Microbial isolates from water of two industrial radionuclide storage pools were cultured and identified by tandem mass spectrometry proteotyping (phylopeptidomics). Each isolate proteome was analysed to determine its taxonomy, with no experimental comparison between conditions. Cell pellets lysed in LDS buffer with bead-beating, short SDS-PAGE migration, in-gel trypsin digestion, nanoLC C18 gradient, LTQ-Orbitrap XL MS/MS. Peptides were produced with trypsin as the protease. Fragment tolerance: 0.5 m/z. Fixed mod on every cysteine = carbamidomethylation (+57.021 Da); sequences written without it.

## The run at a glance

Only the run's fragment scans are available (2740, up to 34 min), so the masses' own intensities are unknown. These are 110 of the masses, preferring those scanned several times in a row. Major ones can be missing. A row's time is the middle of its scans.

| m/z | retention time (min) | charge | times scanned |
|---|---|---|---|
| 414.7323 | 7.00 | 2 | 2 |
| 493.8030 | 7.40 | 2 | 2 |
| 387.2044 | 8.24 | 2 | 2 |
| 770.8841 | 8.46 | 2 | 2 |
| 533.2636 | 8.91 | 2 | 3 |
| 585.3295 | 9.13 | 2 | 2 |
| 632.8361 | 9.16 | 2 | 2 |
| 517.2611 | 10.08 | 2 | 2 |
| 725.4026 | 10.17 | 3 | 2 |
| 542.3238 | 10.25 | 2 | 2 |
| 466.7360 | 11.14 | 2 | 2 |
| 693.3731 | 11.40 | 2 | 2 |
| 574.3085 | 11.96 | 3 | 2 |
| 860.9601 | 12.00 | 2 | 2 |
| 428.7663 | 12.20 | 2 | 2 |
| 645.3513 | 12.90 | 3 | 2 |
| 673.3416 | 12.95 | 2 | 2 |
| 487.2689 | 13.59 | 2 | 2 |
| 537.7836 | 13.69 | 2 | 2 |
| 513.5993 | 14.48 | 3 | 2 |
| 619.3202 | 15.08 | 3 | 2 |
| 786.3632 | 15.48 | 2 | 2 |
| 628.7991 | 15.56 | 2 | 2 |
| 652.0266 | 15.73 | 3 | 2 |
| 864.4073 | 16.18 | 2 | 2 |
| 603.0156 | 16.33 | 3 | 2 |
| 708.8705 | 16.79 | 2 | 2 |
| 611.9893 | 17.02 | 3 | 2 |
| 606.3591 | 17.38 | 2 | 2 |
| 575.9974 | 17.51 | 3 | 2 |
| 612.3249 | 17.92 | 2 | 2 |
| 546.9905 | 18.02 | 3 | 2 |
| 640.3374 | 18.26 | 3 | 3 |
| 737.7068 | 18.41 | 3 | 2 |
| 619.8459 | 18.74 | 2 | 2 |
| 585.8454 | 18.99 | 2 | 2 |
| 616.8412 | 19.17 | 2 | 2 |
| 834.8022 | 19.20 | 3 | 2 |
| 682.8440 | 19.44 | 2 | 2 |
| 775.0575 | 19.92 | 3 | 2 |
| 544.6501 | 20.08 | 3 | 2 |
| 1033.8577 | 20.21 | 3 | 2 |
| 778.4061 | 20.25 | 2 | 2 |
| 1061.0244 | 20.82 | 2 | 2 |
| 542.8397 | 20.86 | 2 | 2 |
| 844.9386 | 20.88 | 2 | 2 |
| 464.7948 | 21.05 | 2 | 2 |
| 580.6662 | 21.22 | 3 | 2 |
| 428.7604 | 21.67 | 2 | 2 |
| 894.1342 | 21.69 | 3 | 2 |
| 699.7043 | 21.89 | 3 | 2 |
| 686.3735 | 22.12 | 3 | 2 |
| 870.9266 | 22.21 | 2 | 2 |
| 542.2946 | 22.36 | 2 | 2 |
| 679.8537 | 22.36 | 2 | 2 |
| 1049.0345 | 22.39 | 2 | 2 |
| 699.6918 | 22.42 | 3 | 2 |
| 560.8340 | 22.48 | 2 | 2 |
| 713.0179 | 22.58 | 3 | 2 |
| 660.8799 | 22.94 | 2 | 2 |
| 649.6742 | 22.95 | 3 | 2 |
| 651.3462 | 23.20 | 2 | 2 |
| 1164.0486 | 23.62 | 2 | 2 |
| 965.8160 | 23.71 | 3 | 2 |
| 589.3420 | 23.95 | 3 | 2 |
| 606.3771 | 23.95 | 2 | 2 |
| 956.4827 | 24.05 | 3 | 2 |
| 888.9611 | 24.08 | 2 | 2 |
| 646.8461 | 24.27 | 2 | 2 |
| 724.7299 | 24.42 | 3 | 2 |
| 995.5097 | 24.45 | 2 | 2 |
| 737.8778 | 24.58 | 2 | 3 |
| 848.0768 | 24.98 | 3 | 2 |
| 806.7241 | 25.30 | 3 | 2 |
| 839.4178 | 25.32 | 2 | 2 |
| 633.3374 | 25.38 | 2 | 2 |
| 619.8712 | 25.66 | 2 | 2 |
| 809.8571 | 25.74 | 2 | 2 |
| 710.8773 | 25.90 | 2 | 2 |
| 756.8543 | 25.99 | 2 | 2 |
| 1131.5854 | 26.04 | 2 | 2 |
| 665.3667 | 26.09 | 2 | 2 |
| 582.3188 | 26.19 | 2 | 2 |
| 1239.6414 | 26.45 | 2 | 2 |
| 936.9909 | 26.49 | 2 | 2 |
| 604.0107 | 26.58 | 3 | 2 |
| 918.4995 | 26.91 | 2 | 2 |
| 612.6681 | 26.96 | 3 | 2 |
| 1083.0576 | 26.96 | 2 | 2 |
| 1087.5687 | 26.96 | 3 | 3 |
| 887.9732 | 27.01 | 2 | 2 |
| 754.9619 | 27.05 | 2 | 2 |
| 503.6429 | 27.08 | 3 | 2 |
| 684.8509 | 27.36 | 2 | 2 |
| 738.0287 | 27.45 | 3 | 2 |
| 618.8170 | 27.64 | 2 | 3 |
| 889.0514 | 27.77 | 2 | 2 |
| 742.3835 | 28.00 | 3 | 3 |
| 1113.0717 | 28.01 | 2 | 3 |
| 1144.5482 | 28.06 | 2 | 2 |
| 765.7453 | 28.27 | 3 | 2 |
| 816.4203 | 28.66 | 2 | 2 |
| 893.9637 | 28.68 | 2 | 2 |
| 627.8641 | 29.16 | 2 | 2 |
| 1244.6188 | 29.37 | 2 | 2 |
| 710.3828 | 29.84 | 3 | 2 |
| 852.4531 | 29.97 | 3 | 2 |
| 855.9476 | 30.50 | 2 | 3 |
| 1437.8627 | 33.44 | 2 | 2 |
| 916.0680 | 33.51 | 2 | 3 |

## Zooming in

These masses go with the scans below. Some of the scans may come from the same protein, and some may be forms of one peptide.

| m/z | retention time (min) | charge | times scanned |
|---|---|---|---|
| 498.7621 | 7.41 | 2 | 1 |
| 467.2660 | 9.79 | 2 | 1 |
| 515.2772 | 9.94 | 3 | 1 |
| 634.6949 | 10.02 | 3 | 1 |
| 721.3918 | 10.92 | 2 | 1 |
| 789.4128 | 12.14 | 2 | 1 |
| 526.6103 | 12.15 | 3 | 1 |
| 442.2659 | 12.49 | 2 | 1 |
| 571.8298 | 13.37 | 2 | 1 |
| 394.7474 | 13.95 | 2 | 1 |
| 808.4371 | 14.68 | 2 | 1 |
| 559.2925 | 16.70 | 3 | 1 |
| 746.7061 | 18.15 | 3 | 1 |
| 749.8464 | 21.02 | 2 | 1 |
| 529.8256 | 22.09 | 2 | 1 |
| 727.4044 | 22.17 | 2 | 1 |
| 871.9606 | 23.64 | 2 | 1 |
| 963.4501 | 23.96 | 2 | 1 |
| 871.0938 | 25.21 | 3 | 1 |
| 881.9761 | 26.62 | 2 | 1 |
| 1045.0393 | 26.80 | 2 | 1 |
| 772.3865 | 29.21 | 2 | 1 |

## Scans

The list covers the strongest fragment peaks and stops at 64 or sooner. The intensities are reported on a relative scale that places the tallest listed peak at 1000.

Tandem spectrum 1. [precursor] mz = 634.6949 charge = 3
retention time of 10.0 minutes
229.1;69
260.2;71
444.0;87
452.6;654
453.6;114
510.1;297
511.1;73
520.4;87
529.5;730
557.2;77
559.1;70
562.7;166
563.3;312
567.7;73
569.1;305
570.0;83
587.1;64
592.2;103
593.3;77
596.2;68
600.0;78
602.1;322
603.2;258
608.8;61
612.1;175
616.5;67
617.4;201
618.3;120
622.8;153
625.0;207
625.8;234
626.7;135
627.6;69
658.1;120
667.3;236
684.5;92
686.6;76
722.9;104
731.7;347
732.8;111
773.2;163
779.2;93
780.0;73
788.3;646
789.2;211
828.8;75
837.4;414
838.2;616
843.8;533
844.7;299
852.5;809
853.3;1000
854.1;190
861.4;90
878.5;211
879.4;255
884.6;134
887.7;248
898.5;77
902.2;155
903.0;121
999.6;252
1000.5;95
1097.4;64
Top hit: VVEIEKADDVKRPYIK
Conf.: near certain
Alternative assignments: n/a
Fragment assignments: 260.2 y2 | 520.4 y4 | 452.6 y7++ | 510.1 y8++ | 567.7 y9++ | 667.3 y11++ | 731.7 y12++ | 788.3 y13++ | 852.5 y14++ | 569.1 y14+++ | 902.2 y15++ | 884.6 b8 | 999.6 b9 | 878.5 b15++ | 779.2 y13-H2O++ | 1000.5 b9 M+1

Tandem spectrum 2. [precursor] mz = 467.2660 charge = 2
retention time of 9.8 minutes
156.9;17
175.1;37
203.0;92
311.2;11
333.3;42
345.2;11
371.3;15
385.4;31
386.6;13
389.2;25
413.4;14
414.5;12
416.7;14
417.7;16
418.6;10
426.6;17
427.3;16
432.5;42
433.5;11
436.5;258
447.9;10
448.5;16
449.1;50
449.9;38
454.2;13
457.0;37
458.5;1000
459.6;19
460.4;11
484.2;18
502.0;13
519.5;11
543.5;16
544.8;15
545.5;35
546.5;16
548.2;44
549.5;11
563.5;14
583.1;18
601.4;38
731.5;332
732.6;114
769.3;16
Top hit: TTGEIVSVK
Conf.: near certain
Alternative assignments: n/a
Fragment assignments: 333.3 y3 | 432.5 y4 | 545.5 y5 | 731.5 y7 | 203.0 b2 | 389.2 b4 | 601.4 b6 | 175.1 a2 | 458.5 precursor-H2O++ | 433.5 y4 M+1 | 546.5 y5 M+1 | 732.6 y7 M+1

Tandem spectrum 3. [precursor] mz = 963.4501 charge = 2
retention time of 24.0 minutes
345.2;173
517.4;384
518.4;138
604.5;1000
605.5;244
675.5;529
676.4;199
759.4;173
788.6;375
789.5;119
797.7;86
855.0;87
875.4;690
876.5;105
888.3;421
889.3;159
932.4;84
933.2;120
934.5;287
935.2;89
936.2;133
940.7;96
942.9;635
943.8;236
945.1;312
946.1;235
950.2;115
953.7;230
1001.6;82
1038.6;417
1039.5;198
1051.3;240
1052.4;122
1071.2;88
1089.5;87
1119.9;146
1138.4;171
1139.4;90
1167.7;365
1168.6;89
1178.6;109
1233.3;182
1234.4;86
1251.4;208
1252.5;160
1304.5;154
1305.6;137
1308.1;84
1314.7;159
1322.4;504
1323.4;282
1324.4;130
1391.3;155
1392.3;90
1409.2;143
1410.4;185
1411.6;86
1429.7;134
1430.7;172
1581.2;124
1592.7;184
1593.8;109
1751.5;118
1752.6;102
Top hit: YAVYDFEYSLASGDGIR
Conf.: near certain
Alternative assignments: n/a
Fragment assignments: 345.2 y3 | 517.4 y5 | 604.5 y6 | 675.5 y7 | 788.6 y8 | 875.4 y9 | 1038.6 y10 | 1167.7 y11 | 1314.7 y12 | 1429.7 y13 | 1592.7 y14 | 759.4 b6 | 888.3 b7 | 1051.3 b8 | 1138.4 b9 | 1251.4 b10 | 1322.4 b11 | 1304.5 b11-H2O | 518.4 y5 M+1 | 605.5 y6 M+1 | 676.4 y7 M+1 | 789.5 y8 M+1 | 876.5 y9 M+1 | 889.3 b7 M+1 | 1039.5 y10 M+1 | 1052.4 b8 M+1 | 1139.4 b9 M+1 | 1168.6 y11 M+1 | 1252.5 b10 M+1 | 1305.6 b11-H2O M+1 | 1323.4 b11 M+1 | 1593.8 y14 M+1

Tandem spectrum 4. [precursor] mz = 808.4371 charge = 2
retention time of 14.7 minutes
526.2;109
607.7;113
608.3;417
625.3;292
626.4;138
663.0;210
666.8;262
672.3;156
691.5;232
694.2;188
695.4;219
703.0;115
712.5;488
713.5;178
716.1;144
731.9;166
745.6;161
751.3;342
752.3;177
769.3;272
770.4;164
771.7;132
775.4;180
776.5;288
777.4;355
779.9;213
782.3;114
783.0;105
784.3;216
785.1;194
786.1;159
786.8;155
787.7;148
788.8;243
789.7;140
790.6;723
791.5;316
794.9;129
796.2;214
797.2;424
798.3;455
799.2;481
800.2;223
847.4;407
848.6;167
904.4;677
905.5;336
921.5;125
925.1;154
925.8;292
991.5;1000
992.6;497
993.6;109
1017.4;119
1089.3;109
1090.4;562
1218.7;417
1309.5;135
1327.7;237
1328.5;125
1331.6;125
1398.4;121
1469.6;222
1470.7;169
Top hit: GQVLGAVSGGVDSTVAAK
Conf.: near certain
Alternative assignments: n/a
Fragment assignments: 691.5 y7 | 790.6 y8 | 847.4 y9 | 904.4 y10 | 991.5 y11 | 1090.4 y12 | 1218.7 y14 | 1331.6 y15 | 716.1 y16++ | 779.9 y17++ | 526.2 b6 | 625.3 b7 | 712.5 b8 | 769.3 b9 | 1327.7 b15 | 1469.6 b17 | 608.3 b7-NH3 | 695.4 b8-NH3 | 751.3 b9-H2O | 799.2 precursor-H2O++ | 626.4 b7 M+1 | 713.5 b8 M+1 | 752.3 b9-H2O M+1 | 770.4 b9 M+1 | 791.5 y8 M+1 | 848.6 y9 M+1 | 905.5 y10 M+1 | 992.6 y11 M+1 | 1470.7 b17 M+1

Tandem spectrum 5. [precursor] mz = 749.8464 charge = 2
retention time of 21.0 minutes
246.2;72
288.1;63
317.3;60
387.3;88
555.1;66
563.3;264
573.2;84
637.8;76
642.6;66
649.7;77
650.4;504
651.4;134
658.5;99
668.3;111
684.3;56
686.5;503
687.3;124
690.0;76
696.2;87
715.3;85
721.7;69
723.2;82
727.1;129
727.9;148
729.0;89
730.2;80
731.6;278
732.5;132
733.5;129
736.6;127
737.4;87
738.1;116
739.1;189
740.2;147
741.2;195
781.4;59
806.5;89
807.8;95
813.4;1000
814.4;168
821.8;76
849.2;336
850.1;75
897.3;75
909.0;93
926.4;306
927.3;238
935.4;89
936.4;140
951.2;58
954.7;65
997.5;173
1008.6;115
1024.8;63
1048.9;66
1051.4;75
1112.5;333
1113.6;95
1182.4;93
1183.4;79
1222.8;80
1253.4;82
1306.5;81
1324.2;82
Top hit: TDAVDALYSDMAAR
Conf.: near certain
Alternative assignments: n/a
Fragment assignments: 246.2 y2 | 317.3 y3 | 563.3 y5 | 650.4 y6 | 813.4 y7 | 926.4 y8 | 997.5 y9 | 1112.5 y10 | 288.1 b3 | 387.3 b4 | 573.2 b6 | 686.5 b7 | 936.4 b9 | 1051.4 b10 | 1182.4 b11 | 1253.4 b12 | 555.1 b6-H2O | 668.3 b7-H2O | 1306.5 b13-H2O | 741.2 precursor-H2O++ | 651.4 y6 M+1 | 687.3 b7 M+1 | 814.4 y7 M+1 | 1113.6 y10 M+1 | 1183.4 b11 M+1

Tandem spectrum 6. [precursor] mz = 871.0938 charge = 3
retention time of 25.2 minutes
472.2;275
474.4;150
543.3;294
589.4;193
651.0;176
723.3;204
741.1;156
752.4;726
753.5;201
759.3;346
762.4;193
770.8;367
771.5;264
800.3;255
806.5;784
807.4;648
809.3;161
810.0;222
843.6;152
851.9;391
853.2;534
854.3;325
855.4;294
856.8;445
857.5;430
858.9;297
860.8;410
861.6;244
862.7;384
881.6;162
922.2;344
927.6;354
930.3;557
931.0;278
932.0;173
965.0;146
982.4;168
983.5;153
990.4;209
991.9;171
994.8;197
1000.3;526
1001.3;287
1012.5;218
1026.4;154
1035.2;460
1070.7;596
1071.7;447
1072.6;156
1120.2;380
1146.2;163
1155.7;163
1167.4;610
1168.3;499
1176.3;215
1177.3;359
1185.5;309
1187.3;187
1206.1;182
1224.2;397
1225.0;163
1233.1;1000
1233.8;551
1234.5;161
Top hit: SLTGIASELQANDSDDIEYDTILK
Conf.: near certain
Alternative assignments: n/a
Fragment assignments: 474.4 y4 | 589.4 y5 | 752.4 y6 | 881.6 y7 | 770.8 y13++ | 806.5 y14++ | 991.9 y17++ | 1035.2 y18++ | 1070.7 y19++ | 1155.7 y21++ | 1206.1 y22++ | 472.2 b5 | 543.3 b6 | 759.3 b8 | 1000.3 b10 | 1185.5 b12 | 651.0 b13++ | 809.3 b16++ | 930.3 b18++ | 1120.2 b21++ | 1233.1 b23++ | 982.4 b10-H2O or y17-H2O++ | 753.5 y6 M+1 | 1001.3 b10 M+1

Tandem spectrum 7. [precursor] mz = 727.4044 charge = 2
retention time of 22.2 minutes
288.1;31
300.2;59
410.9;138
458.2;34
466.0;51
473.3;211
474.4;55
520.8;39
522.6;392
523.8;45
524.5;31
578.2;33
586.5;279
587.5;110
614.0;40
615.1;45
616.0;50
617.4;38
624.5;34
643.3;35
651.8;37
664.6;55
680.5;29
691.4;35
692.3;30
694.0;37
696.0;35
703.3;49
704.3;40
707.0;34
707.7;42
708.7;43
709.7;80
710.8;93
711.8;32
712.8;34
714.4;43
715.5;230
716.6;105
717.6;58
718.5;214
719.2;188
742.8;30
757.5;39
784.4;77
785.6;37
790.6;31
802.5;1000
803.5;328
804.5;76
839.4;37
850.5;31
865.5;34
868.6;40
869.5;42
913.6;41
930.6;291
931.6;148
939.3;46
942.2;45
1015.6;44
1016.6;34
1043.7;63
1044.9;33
Top hit: [Gln->pyro-Glu]-QLGELKSELGQLR
Conf.: near certain
Alternative assignments: n/a
Fragment assignments: 473.3 y4 | 586.5 y5 | 715.5 y6 | 802.5 y7 | 930.6 y8 | 1043.7 y9 | 522.6 y9++ | 868.6 b8 | 913.6 y8-NH3 | 850.5 b8-H2O | 718.5 precursor-H2O++ | 474.4 y4 M+1 | 587.5 y5 M+1 | 716.6 y6 M+1 | 803.5 y7 M+1 | 931.6 y8 M+1

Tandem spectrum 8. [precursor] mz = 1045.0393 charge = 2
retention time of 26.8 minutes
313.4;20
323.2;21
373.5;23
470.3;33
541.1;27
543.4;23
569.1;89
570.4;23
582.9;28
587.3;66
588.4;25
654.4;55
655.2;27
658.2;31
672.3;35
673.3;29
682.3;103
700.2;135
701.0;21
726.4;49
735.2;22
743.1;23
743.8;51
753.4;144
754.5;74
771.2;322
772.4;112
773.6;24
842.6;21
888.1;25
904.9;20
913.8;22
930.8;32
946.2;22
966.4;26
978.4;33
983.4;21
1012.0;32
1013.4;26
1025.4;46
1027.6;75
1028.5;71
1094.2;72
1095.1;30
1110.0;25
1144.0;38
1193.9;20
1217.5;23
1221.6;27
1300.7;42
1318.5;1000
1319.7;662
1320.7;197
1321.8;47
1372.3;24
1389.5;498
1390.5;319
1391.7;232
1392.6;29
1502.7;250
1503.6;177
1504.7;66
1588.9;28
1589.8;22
Top hit: EVSDGVIAPGYEDAALELLK
Conf.: very likely
Alternative assignments: n/a
Fragment assignments: 1221.6 y11 | 1318.5 y12 | 1389.5 y13 | 1502.7 y14 | 700.2 b7 | 771.2 b8 | 1217.5 b12 | 983.4 y9-H2O | 569.1 b6-H2O | 682.3 b7-H2O | 753.4 b8-H2O | 672.3 a7 | 754.5 b8-H2O M+1 | 772.4 b8 M+1 | 1319.7 y12 M+1 | 1390.5 y13 M+1 | 1503.6 y14 M+1

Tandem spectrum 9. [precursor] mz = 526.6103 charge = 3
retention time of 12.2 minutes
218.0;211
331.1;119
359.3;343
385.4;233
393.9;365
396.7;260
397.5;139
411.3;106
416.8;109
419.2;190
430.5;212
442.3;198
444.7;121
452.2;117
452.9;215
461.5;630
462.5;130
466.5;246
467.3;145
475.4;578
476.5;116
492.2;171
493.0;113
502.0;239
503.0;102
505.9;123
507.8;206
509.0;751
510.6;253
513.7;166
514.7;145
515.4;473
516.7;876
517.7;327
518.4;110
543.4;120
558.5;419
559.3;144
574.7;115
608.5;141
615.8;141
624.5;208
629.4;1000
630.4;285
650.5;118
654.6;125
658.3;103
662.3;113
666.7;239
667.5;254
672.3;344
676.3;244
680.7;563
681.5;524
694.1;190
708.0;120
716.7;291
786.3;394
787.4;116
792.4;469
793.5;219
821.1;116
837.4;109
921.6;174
Top hit: VKDEANEYAQVLAK
Conf.: near certain
Alternative assignments: n/a
Fragment assignments: 218.0 y2 | 331.1 y3 | 430.5 y4 | 558.5 y5 | 629.4 y6 | 792.4 y7 | 396.7 y7++ | 921.6 y8 | 461.5 y8++ | 518.4 y9++ | 543.4 b5 | 786.3 b7 | 393.9 b7++ | 475.4 b8++ | 510.6 b9++ | 574.7 b10++ | 624.5 b11++ | 680.7 b12++ | 716.7 b13++ | 559.3 y5 M+1 | 630.4 y6 M+1 | 787.4 b7 M+1 | 793.5 y7 M+1

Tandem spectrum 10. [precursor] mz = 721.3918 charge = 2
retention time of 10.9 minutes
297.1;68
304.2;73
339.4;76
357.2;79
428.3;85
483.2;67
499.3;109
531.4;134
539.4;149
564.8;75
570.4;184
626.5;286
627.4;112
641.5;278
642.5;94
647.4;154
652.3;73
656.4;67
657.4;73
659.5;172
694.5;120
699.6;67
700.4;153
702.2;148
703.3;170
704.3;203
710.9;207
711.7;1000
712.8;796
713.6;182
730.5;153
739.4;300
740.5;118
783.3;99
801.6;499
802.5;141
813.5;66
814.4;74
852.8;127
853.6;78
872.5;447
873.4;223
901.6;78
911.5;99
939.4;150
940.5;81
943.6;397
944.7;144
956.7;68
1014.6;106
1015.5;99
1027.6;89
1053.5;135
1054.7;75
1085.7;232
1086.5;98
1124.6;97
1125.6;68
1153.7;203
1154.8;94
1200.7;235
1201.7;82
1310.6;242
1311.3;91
Top hit: unassigned

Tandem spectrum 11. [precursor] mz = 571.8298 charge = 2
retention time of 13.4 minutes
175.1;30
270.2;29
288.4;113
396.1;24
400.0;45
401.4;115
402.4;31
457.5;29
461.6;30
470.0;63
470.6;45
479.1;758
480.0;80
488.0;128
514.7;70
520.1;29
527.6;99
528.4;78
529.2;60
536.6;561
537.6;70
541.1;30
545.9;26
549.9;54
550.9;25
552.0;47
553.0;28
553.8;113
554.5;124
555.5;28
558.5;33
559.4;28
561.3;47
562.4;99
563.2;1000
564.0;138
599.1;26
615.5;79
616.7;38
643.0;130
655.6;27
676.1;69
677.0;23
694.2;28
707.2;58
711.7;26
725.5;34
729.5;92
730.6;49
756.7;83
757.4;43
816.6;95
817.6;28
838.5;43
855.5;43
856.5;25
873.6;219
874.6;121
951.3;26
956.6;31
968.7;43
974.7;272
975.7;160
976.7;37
Top hit: APTGSNTLILR
Conf.: near certain
Alternative assignments: n/a
Fragment assignments: 288.4 y2 | 401.4 y3 | 615.5 y5 | 729.5 y6 | 816.6 y7 | 873.6 y8 | 974.7 y9 | 488.0 y9++ | 536.6 y10++ | 270.2 b3 | 528.4 b6 | 968.7 b10 | 956.6 y9-H2O | 479.1 y9-H2O++ | 527.6 y10-H2O++ | 725.5 b8-NH3 | 838.5 b9-NH3 | 563.2 precursor-H2O++ | 402.4 y3 M+1 | 616.7 y5 M+1 | 730.6 y6 M+1 | 817.6 y7 M+1 | 874.6 y8 M+1 | 975.7 y9 M+1

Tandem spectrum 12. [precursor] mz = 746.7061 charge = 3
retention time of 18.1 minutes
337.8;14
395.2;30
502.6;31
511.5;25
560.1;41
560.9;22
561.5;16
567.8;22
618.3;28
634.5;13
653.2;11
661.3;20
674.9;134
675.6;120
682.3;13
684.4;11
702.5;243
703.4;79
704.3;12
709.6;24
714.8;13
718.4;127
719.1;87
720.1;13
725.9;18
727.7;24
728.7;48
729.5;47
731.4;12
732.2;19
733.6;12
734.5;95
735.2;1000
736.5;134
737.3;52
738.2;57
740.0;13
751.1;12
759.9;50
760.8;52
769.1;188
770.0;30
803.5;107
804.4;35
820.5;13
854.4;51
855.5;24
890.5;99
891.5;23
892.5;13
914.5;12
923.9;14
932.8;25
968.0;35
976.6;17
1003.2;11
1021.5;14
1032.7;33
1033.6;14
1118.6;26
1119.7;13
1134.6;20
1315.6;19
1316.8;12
Top hit: TERPVGYAFVDLSTPTEAER
Conf.: near certain
Alternative assignments: n/a
Fragment assignments: 702.5 y6 | 890.5 y8 | 1118.6 y10 | 560.1 y10++ | 511.5 b9++ | 618.3 b11++ | 674.9 b12++ | 769.1 b14++ | 932.8 b17++ | 968.0 b18++ | 1032.7 b19++ | 718.4 y13++ or b13++ | 803.5 y7 or b7 | 703.4 y6 M+1 | 891.5 y8 M+1 | 1119.7 y10 M+1

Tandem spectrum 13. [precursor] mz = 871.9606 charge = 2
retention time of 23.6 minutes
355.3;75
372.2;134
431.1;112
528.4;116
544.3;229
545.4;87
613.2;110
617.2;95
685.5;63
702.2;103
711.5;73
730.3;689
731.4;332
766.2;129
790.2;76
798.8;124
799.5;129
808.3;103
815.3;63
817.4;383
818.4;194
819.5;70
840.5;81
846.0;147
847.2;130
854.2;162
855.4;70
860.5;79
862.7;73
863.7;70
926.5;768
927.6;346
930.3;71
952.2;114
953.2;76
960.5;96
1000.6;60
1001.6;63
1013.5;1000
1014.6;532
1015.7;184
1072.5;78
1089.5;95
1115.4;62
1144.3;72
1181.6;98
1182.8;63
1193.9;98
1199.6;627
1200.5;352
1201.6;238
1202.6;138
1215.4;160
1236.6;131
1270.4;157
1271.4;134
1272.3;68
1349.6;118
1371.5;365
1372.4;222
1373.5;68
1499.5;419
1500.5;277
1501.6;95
Top hit: IVFIAWSPDDAGVQPK
Conf.: near certain
Alternative assignments: n/a
Fragment assignments: 372.2 y3 | 528.4 y5 | 926.5 y9 | 1013.5 y10 | 1199.6 y11 | 1270.4 y12 | 815.3 y15++ | 544.3 b5 | 730.3 b6 | 817.4 b7 | 1144.3 b10 | 1215.4 b11 | 1371.5 b13 | 1499.5 b14 | 355.3 y3-NH3 | 1181.6 y11-H2O | 799.5 b7-H2O | 1001.6 a9 | 545.4 b5 M+1 | 731.4 b6 M+1 | 818.4 b7 M+1 | 927.6 y9 M+1 | 1014.6 y10 M+1 | 1182.8 y11-H2O M+1 | 1200.5 y11 M+1 | 1271.4 y12 M+1 | 1372.4 b13 M+1 | 1500.5 b14 M+1

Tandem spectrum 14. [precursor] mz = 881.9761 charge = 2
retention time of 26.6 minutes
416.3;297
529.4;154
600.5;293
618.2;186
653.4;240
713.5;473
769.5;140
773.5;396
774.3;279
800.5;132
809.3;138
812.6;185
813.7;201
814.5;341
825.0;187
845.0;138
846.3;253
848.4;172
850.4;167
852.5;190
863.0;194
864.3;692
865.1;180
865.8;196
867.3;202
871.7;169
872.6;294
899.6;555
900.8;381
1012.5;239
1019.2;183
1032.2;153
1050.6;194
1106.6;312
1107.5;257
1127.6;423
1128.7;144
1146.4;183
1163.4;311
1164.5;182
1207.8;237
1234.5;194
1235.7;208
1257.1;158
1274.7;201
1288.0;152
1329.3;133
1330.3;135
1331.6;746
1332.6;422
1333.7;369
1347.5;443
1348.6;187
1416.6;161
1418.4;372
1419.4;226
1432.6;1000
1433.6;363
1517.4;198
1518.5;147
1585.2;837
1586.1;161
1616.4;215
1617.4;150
Top hit: GCITGM[Oxidation]DLSVLALAVVK
Conf.: near certain
Alternative assignments: n/a
Fragment assignments: 416.3 y4 | 529.4 y5 | 600.5 y6 | 713.5 y7 | 812.6 y8 | 899.6 y9 | 1012.5 y10 | 1127.6 y11 | 1274.7 y12 | 1331.6 y13 | 1432.6 y14 | 773.5 y15++ | 864.3 b8 | 1050.6 b10 | 1163.4 b11 | 1234.5 b12 | 1347.5 b13 | 1418.4 b14 | 618.2 b6-H2O | 846.3 b8-H2O | 1032.2 b10-H2O | 865.1 b8 M+1 | 1128.7 y11 M+1 | 1164.5 b11 M+1 | 1332.6 y13 M+1 | 1348.6 b13 M+1 | 1419.4 b14 M+1 | 1433.6 y14 M+1

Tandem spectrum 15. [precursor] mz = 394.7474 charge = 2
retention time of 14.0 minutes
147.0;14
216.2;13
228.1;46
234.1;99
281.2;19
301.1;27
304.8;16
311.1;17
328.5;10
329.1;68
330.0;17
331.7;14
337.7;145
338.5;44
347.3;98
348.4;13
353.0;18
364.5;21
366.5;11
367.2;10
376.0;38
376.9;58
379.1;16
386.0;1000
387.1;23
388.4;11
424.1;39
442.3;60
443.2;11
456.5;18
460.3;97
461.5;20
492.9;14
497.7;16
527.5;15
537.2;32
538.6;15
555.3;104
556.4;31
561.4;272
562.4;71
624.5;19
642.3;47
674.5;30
Top hit: GGLTILSK
Conf.: near certain
Alternative assignments: n/a
Fragment assignments: 234.1 y2 | 347.3 y3 | 460.3 y4 | 561.4 y5 | 674.5 y6 | 337.7 y6++ | 228.1 b3 | 329.1 b4 | 555.3 b6 | 642.3 b7 | 537.2 b6-H2O | 301.1 a4 | 386.0 precursor-H2O++ | 556.4 b6 M+1 | 562.4 y5 M+1

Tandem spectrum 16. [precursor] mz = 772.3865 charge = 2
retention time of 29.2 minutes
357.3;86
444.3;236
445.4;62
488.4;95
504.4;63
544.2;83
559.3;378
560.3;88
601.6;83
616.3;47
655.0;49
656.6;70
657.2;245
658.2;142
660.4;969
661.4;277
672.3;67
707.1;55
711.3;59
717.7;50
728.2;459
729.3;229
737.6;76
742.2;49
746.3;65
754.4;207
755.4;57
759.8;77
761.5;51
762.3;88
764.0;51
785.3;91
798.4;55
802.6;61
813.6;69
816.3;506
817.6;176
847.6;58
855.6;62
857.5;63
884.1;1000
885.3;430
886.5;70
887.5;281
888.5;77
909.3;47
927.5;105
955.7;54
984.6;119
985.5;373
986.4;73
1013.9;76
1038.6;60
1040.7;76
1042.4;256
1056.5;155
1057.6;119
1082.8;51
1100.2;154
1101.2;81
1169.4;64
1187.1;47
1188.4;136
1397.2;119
Top hit: [Gln->pyro-Glu]-QFLDGLAGVTDPEAK
Conf.: near certain
Alternative assignments: n/a
Fragment assignments: 444.3 y4 | 559.3 y5 | 660.4 y6 | 816.3 y8 | 887.5 y9 | 544.2 b5 | 657.2 b6 | 728.2 b7 | 785.3 b8 | 884.1 b9 | 985.5 b10 | 798.4 y8-H2O | 711.3 b7-NH3 | 445.4 y4 M+1 | 560.3 y5 M+1 | 661.4 y6 M+1 | 729.3 b7 M+1 | 885.3 b9 M+1 | 888.5 y9 M+1 | 986.4 b10 M+1

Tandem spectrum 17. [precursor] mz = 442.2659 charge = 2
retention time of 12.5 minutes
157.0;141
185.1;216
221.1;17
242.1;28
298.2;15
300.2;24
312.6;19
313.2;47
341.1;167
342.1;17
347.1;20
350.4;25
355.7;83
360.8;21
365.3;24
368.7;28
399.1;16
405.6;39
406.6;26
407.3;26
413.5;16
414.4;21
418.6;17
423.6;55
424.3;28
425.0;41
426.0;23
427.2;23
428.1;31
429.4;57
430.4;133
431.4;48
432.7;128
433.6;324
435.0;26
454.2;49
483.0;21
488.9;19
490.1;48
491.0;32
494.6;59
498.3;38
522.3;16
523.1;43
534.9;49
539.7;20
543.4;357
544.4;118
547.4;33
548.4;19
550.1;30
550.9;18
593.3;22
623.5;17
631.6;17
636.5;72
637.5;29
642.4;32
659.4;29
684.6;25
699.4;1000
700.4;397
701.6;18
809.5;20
Top hit: AIGVIPGEK
Conf.: near certain
Alternative assignments: n/a
Fragment assignments: 430.4 y4 | 543.4 y5 | 642.4 y6 | 699.4 y7 | 185.1 b2 | 242.1 b3 | 341.1 b4 | 454.2 b5 | 157.0 a2 | 433.6 precursor-H2O++ | 431.4 y4 M+1 | 544.4 y5 M+1 | 700.4 y7 M+1

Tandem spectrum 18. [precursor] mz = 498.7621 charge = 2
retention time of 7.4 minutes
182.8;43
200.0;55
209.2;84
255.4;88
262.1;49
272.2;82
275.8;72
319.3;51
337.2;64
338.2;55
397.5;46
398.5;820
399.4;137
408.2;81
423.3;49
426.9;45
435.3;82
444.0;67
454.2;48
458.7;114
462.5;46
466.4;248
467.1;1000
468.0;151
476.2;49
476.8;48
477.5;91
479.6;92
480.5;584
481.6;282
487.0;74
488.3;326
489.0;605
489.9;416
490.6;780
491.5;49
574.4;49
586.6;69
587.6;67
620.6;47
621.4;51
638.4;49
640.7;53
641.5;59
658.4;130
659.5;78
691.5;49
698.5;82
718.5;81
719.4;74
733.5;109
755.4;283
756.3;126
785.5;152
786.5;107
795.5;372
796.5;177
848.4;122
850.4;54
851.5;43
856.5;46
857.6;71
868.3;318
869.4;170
Top hit: KLNAFM[Oxidation]EK
Conf.: near certain
Alternative assignments: n/a
Fragment assignments: 423.3 y3 | 755.4 y6 | 868.3 y7 | 574.4 b5 | 490.6 precursor-NH3++ | 756.3 y6 M+1 | 869.4 y7 M+1

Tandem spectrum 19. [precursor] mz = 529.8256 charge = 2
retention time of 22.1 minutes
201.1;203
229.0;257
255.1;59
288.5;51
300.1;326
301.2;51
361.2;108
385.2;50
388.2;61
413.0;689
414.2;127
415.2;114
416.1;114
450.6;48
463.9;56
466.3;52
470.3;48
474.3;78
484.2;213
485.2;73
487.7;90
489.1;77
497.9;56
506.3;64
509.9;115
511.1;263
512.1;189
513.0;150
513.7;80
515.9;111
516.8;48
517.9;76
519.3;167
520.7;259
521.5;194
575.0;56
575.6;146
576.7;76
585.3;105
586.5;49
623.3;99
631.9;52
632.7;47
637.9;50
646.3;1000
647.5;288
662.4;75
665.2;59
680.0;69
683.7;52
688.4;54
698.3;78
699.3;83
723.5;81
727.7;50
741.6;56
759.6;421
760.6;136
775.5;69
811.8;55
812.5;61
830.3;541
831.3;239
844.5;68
Top hit: DLAIATITLK
Conf.: near certain
Alternative assignments: n/a
Fragment assignments: 361.2 y3 | 474.3 y4 | 575.6 y5 | 646.3 y6 | 759.6 y7 | 830.3 y8 | 416.1 y8++ | 229.0 b2 | 300.1 b3 | 413.0 b4 | 484.2 b5 | 585.3 b6 | 698.3 b7 | 812.5 y8-H2O | 466.3 b5-H2O | 201.1 a2 | 385.2 a4 | 520.7 precursor-H2O++ | 414.2 b4 M+1 | 485.2 b5 M+1 | 586.5 b6 M+1 | 647.5 y6 M+1 | 760.6 y7 M+1 | 831.3 y8 M+1

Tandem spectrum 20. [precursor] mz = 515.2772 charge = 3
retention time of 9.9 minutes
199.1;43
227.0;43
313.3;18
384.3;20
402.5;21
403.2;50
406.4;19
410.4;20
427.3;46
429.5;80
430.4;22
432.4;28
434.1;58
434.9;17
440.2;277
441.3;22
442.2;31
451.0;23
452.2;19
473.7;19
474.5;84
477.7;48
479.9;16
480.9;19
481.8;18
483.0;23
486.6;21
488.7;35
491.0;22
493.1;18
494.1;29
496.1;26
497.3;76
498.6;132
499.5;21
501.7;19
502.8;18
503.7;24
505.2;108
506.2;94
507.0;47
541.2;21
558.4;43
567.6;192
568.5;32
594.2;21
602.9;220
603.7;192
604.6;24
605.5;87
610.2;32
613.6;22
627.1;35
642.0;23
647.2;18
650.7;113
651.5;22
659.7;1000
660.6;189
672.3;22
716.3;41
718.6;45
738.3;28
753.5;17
Top hit: LLLATGHSCYRPR
Conf.: likely
Alternative assignments: n/a
Fragment assignments: 567.6 y9++ | 602.9 y10++ | 659.7 y11++ | 440.2 y11+++ | 227.0 b2

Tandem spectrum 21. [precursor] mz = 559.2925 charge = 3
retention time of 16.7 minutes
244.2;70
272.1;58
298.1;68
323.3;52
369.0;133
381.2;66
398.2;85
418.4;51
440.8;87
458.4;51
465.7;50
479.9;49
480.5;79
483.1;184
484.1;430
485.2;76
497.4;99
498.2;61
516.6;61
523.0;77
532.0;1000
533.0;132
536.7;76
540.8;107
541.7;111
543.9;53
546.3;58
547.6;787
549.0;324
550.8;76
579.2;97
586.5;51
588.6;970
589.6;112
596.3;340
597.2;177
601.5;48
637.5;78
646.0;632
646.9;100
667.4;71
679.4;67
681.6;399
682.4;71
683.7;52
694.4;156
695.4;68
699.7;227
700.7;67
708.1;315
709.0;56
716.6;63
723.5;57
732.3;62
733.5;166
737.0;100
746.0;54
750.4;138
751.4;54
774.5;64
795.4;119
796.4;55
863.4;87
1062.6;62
Top hit: QGEADIPGLTDVVHPK
Conf.: near certain
Alternative assignments: n/a
Fragment assignments: 244.2 y2 | 381.2 y3 | 579.2 y5 | 694.4 y6 | 795.4 y7 | 398.2 y7++ | 1062.6 y10 | 532.0 y10++ | 588.6 y11++ | 646.0 y12++ | 681.6 y13++ | 746.0 y14++ | 774.5 y15++ | 549.0 b11++ | 737.0 y14-H2O++ | 369.0 b4-NH3 | 484.1 b5-NH3 | 596.3 b6-H2O | 750.4 b8-H2O | 863.4 b9-H2O | 485.2 b5-NH3 M+1 | 597.2 b6-H2O M+1 | 695.4 y6 M+1 | 751.4 b8-H2O M+1 | 796.4 y7 M+1

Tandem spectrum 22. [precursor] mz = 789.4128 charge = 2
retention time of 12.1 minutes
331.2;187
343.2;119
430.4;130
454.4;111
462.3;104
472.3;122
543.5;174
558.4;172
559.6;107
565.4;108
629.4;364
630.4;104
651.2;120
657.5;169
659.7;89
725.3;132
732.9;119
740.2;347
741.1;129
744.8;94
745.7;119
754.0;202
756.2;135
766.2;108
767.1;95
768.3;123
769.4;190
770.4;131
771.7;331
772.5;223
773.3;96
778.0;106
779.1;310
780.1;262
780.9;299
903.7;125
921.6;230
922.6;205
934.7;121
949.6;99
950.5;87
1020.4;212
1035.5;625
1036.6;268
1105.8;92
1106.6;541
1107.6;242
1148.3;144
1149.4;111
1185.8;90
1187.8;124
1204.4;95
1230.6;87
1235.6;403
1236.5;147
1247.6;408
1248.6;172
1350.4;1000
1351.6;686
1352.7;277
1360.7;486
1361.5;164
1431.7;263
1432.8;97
The same neutral mass as scan 9, at another charge and at about the same time. The peaks in common include scan 9's y3, y4, y5 and y6.
Top hit: VKDEANEYAQVLAK
Conf.: near certain
Alternative assignments: n/a
Fragment assignments: 331.2 y3 | 430.4 y4 | 558.4 y5 | 629.4 y6 | 1035.5 y9 | 1106.6 y10 | 1235.6 y11 | 1350.4 y12 | 740.2 y13++ | 343.2 b3 | 472.3 b4 | 1020.4 b9 | 1148.3 b10 | 1247.6 b11 | 1360.7 b12 | 1431.7 b13 | 768.3 b7-H2O | 769.4 b7-NH3 | 1230.6 b11-NH3 | 630.4 y6 M+1 | 1036.6 y9 M+1 | 1107.6 y10 M+1 | 1149.4 b10 M+1 | 1236.5 y11 M+1 | 1248.6 b11 M+1 | 1351.6 y12 M+1 | 1361.5 b12 M+1 | 1432.8 b13 M+1

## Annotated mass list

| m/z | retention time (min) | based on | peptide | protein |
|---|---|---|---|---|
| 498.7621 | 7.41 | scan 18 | KLNAFM[Oxidation]EK | 40S ribosomal protein S6 (A0A168IGD8) |
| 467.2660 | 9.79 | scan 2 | TTGEIVSVK | 60S ribosomal protein L20 (A0A162KGQ9) |
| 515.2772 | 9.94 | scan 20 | LLLATGHSCYRPR (uncertain) | 40S ribosomal protein S6 (A0A168IGD8), if the peptide is right |
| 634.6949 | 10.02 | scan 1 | VVEIEKADDVKRPYIK | 60S ribosomal protein L20 (A0A162KGQ9) |
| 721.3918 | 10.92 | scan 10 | unassigned | - |
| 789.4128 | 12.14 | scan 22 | VKDEANEYAQVLAK | 40S ribosomal protein S6 (A0A168IGD8) |
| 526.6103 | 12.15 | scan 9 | VKDEANEYAQVLAK | 40S ribosomal protein S6 (A0A168IGD8) |
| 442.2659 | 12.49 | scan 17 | AIGVIPGEK | 60S ribosomal protein L28 (A0A168CWV0) |
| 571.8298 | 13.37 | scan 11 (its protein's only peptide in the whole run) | APTGSNTLILR | Ribosomal protein L18e (A0A162MYS8) (rests on one peptide) |
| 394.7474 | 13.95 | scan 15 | GGLTILSK | 60S ribosomal protein L28 (A0A168CWV0) |
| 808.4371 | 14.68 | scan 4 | GQVLGAVSGGVDSTVAAK | GMP synthase [glutamine-hydrolyzing] (A0A168GQY6) |
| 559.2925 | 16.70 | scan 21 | QGEADIPGLTDVVHPK | 40S ribosomal protein S6 (A0A168IGD8) |
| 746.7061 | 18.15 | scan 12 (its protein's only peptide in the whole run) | TERPVGYAFVDLSTPTEAER | RNP domain containing protein (A0A162KM44) (rests on one peptide) |
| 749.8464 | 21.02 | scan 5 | TDAVDALYSDMAAR | 60S ribosomal protein L20 (A0A162KGQ9) |
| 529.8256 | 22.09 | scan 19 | DLAIATITLK | Bifunctional purine biosynthesis protein (A0A162KYN5) |
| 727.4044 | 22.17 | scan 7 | [Gln->pyro-Glu]-QLGELKSELGQLR | 60S ribosomal protein L35 (A0A162KZH3) |
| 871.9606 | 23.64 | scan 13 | IVFIAWSPDDAGVQPK | Cofilin (A0A162KT82) |
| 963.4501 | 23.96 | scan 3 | YAVYDFEYSLASGDGIR | Cofilin (A0A162KT82) |
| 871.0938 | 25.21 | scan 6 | SLTGIASELQANDSDDIEYDTILK | Cofilin (A0A162KT82) |
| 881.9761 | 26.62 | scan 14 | GCITGM[Oxidation]DLSVLALAVVK | 40S ribosomal protein S6 (A0A168IGD8) |
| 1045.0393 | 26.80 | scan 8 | EVSDGVIAPGYEDAALELLK | Bifunctional purine biosynthesis protein (A0A162KYN5) |
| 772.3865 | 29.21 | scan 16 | [Gln->pyro-Glu]-QFLDGLAGVTDPEAK | GMP synthase [glutamine-hydrolyzing] (A0A168GQY6) |

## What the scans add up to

- Scans 1, 2 and 5: 3 peptides of 60S ribosomal protein L20 (LEL_01767, A0A162KGQ9, Akanthomyces lecanii). These scans cover residues 75-83, 121-134 and 147-162 of its 195 residues.
- Scans 3, 6 and 13: 3 peptides of Cofilin (LEL_02984, A0A162KT82, Akanthomyces lecanii). These scans cover residues 56-72, 75-90 and 103-126 of its 136 residues.
- Scans 4 and 16: 2 peptides of GMP synthase [glutamine-hydrolyzing] (LEL_06485, A0A168GQY6, Akanthomyces lecanii). These scans cover residues 232-249 and 297-311 of its 542 residues.
- Scans 8 and 19: 2 peptides of Bifunctional purine biosynthesis protein (LEL_01323, A0A162KYN5, Akanthomyces lecanii). These scans cover residues 336-355 and 420-429 of its 596 residues.
- Scans 9, 14, 18, 21 and 22: 4 peptides of 40S ribosomal protein S6 (LEL_02726, A0A168IGD8, Akanthomyces lecanii). These scans cover residues 23-30, 99-131 and 204-217 of its 239 residues. Scan 20 may belong here too.
- Scans 15 and 17: 2 peptides of 60S ribosomal protein L28 (LEL_09125, A0A168CWV0, Akanthomyces lecanii). These scans cover residues 59-75 of its 156 residues.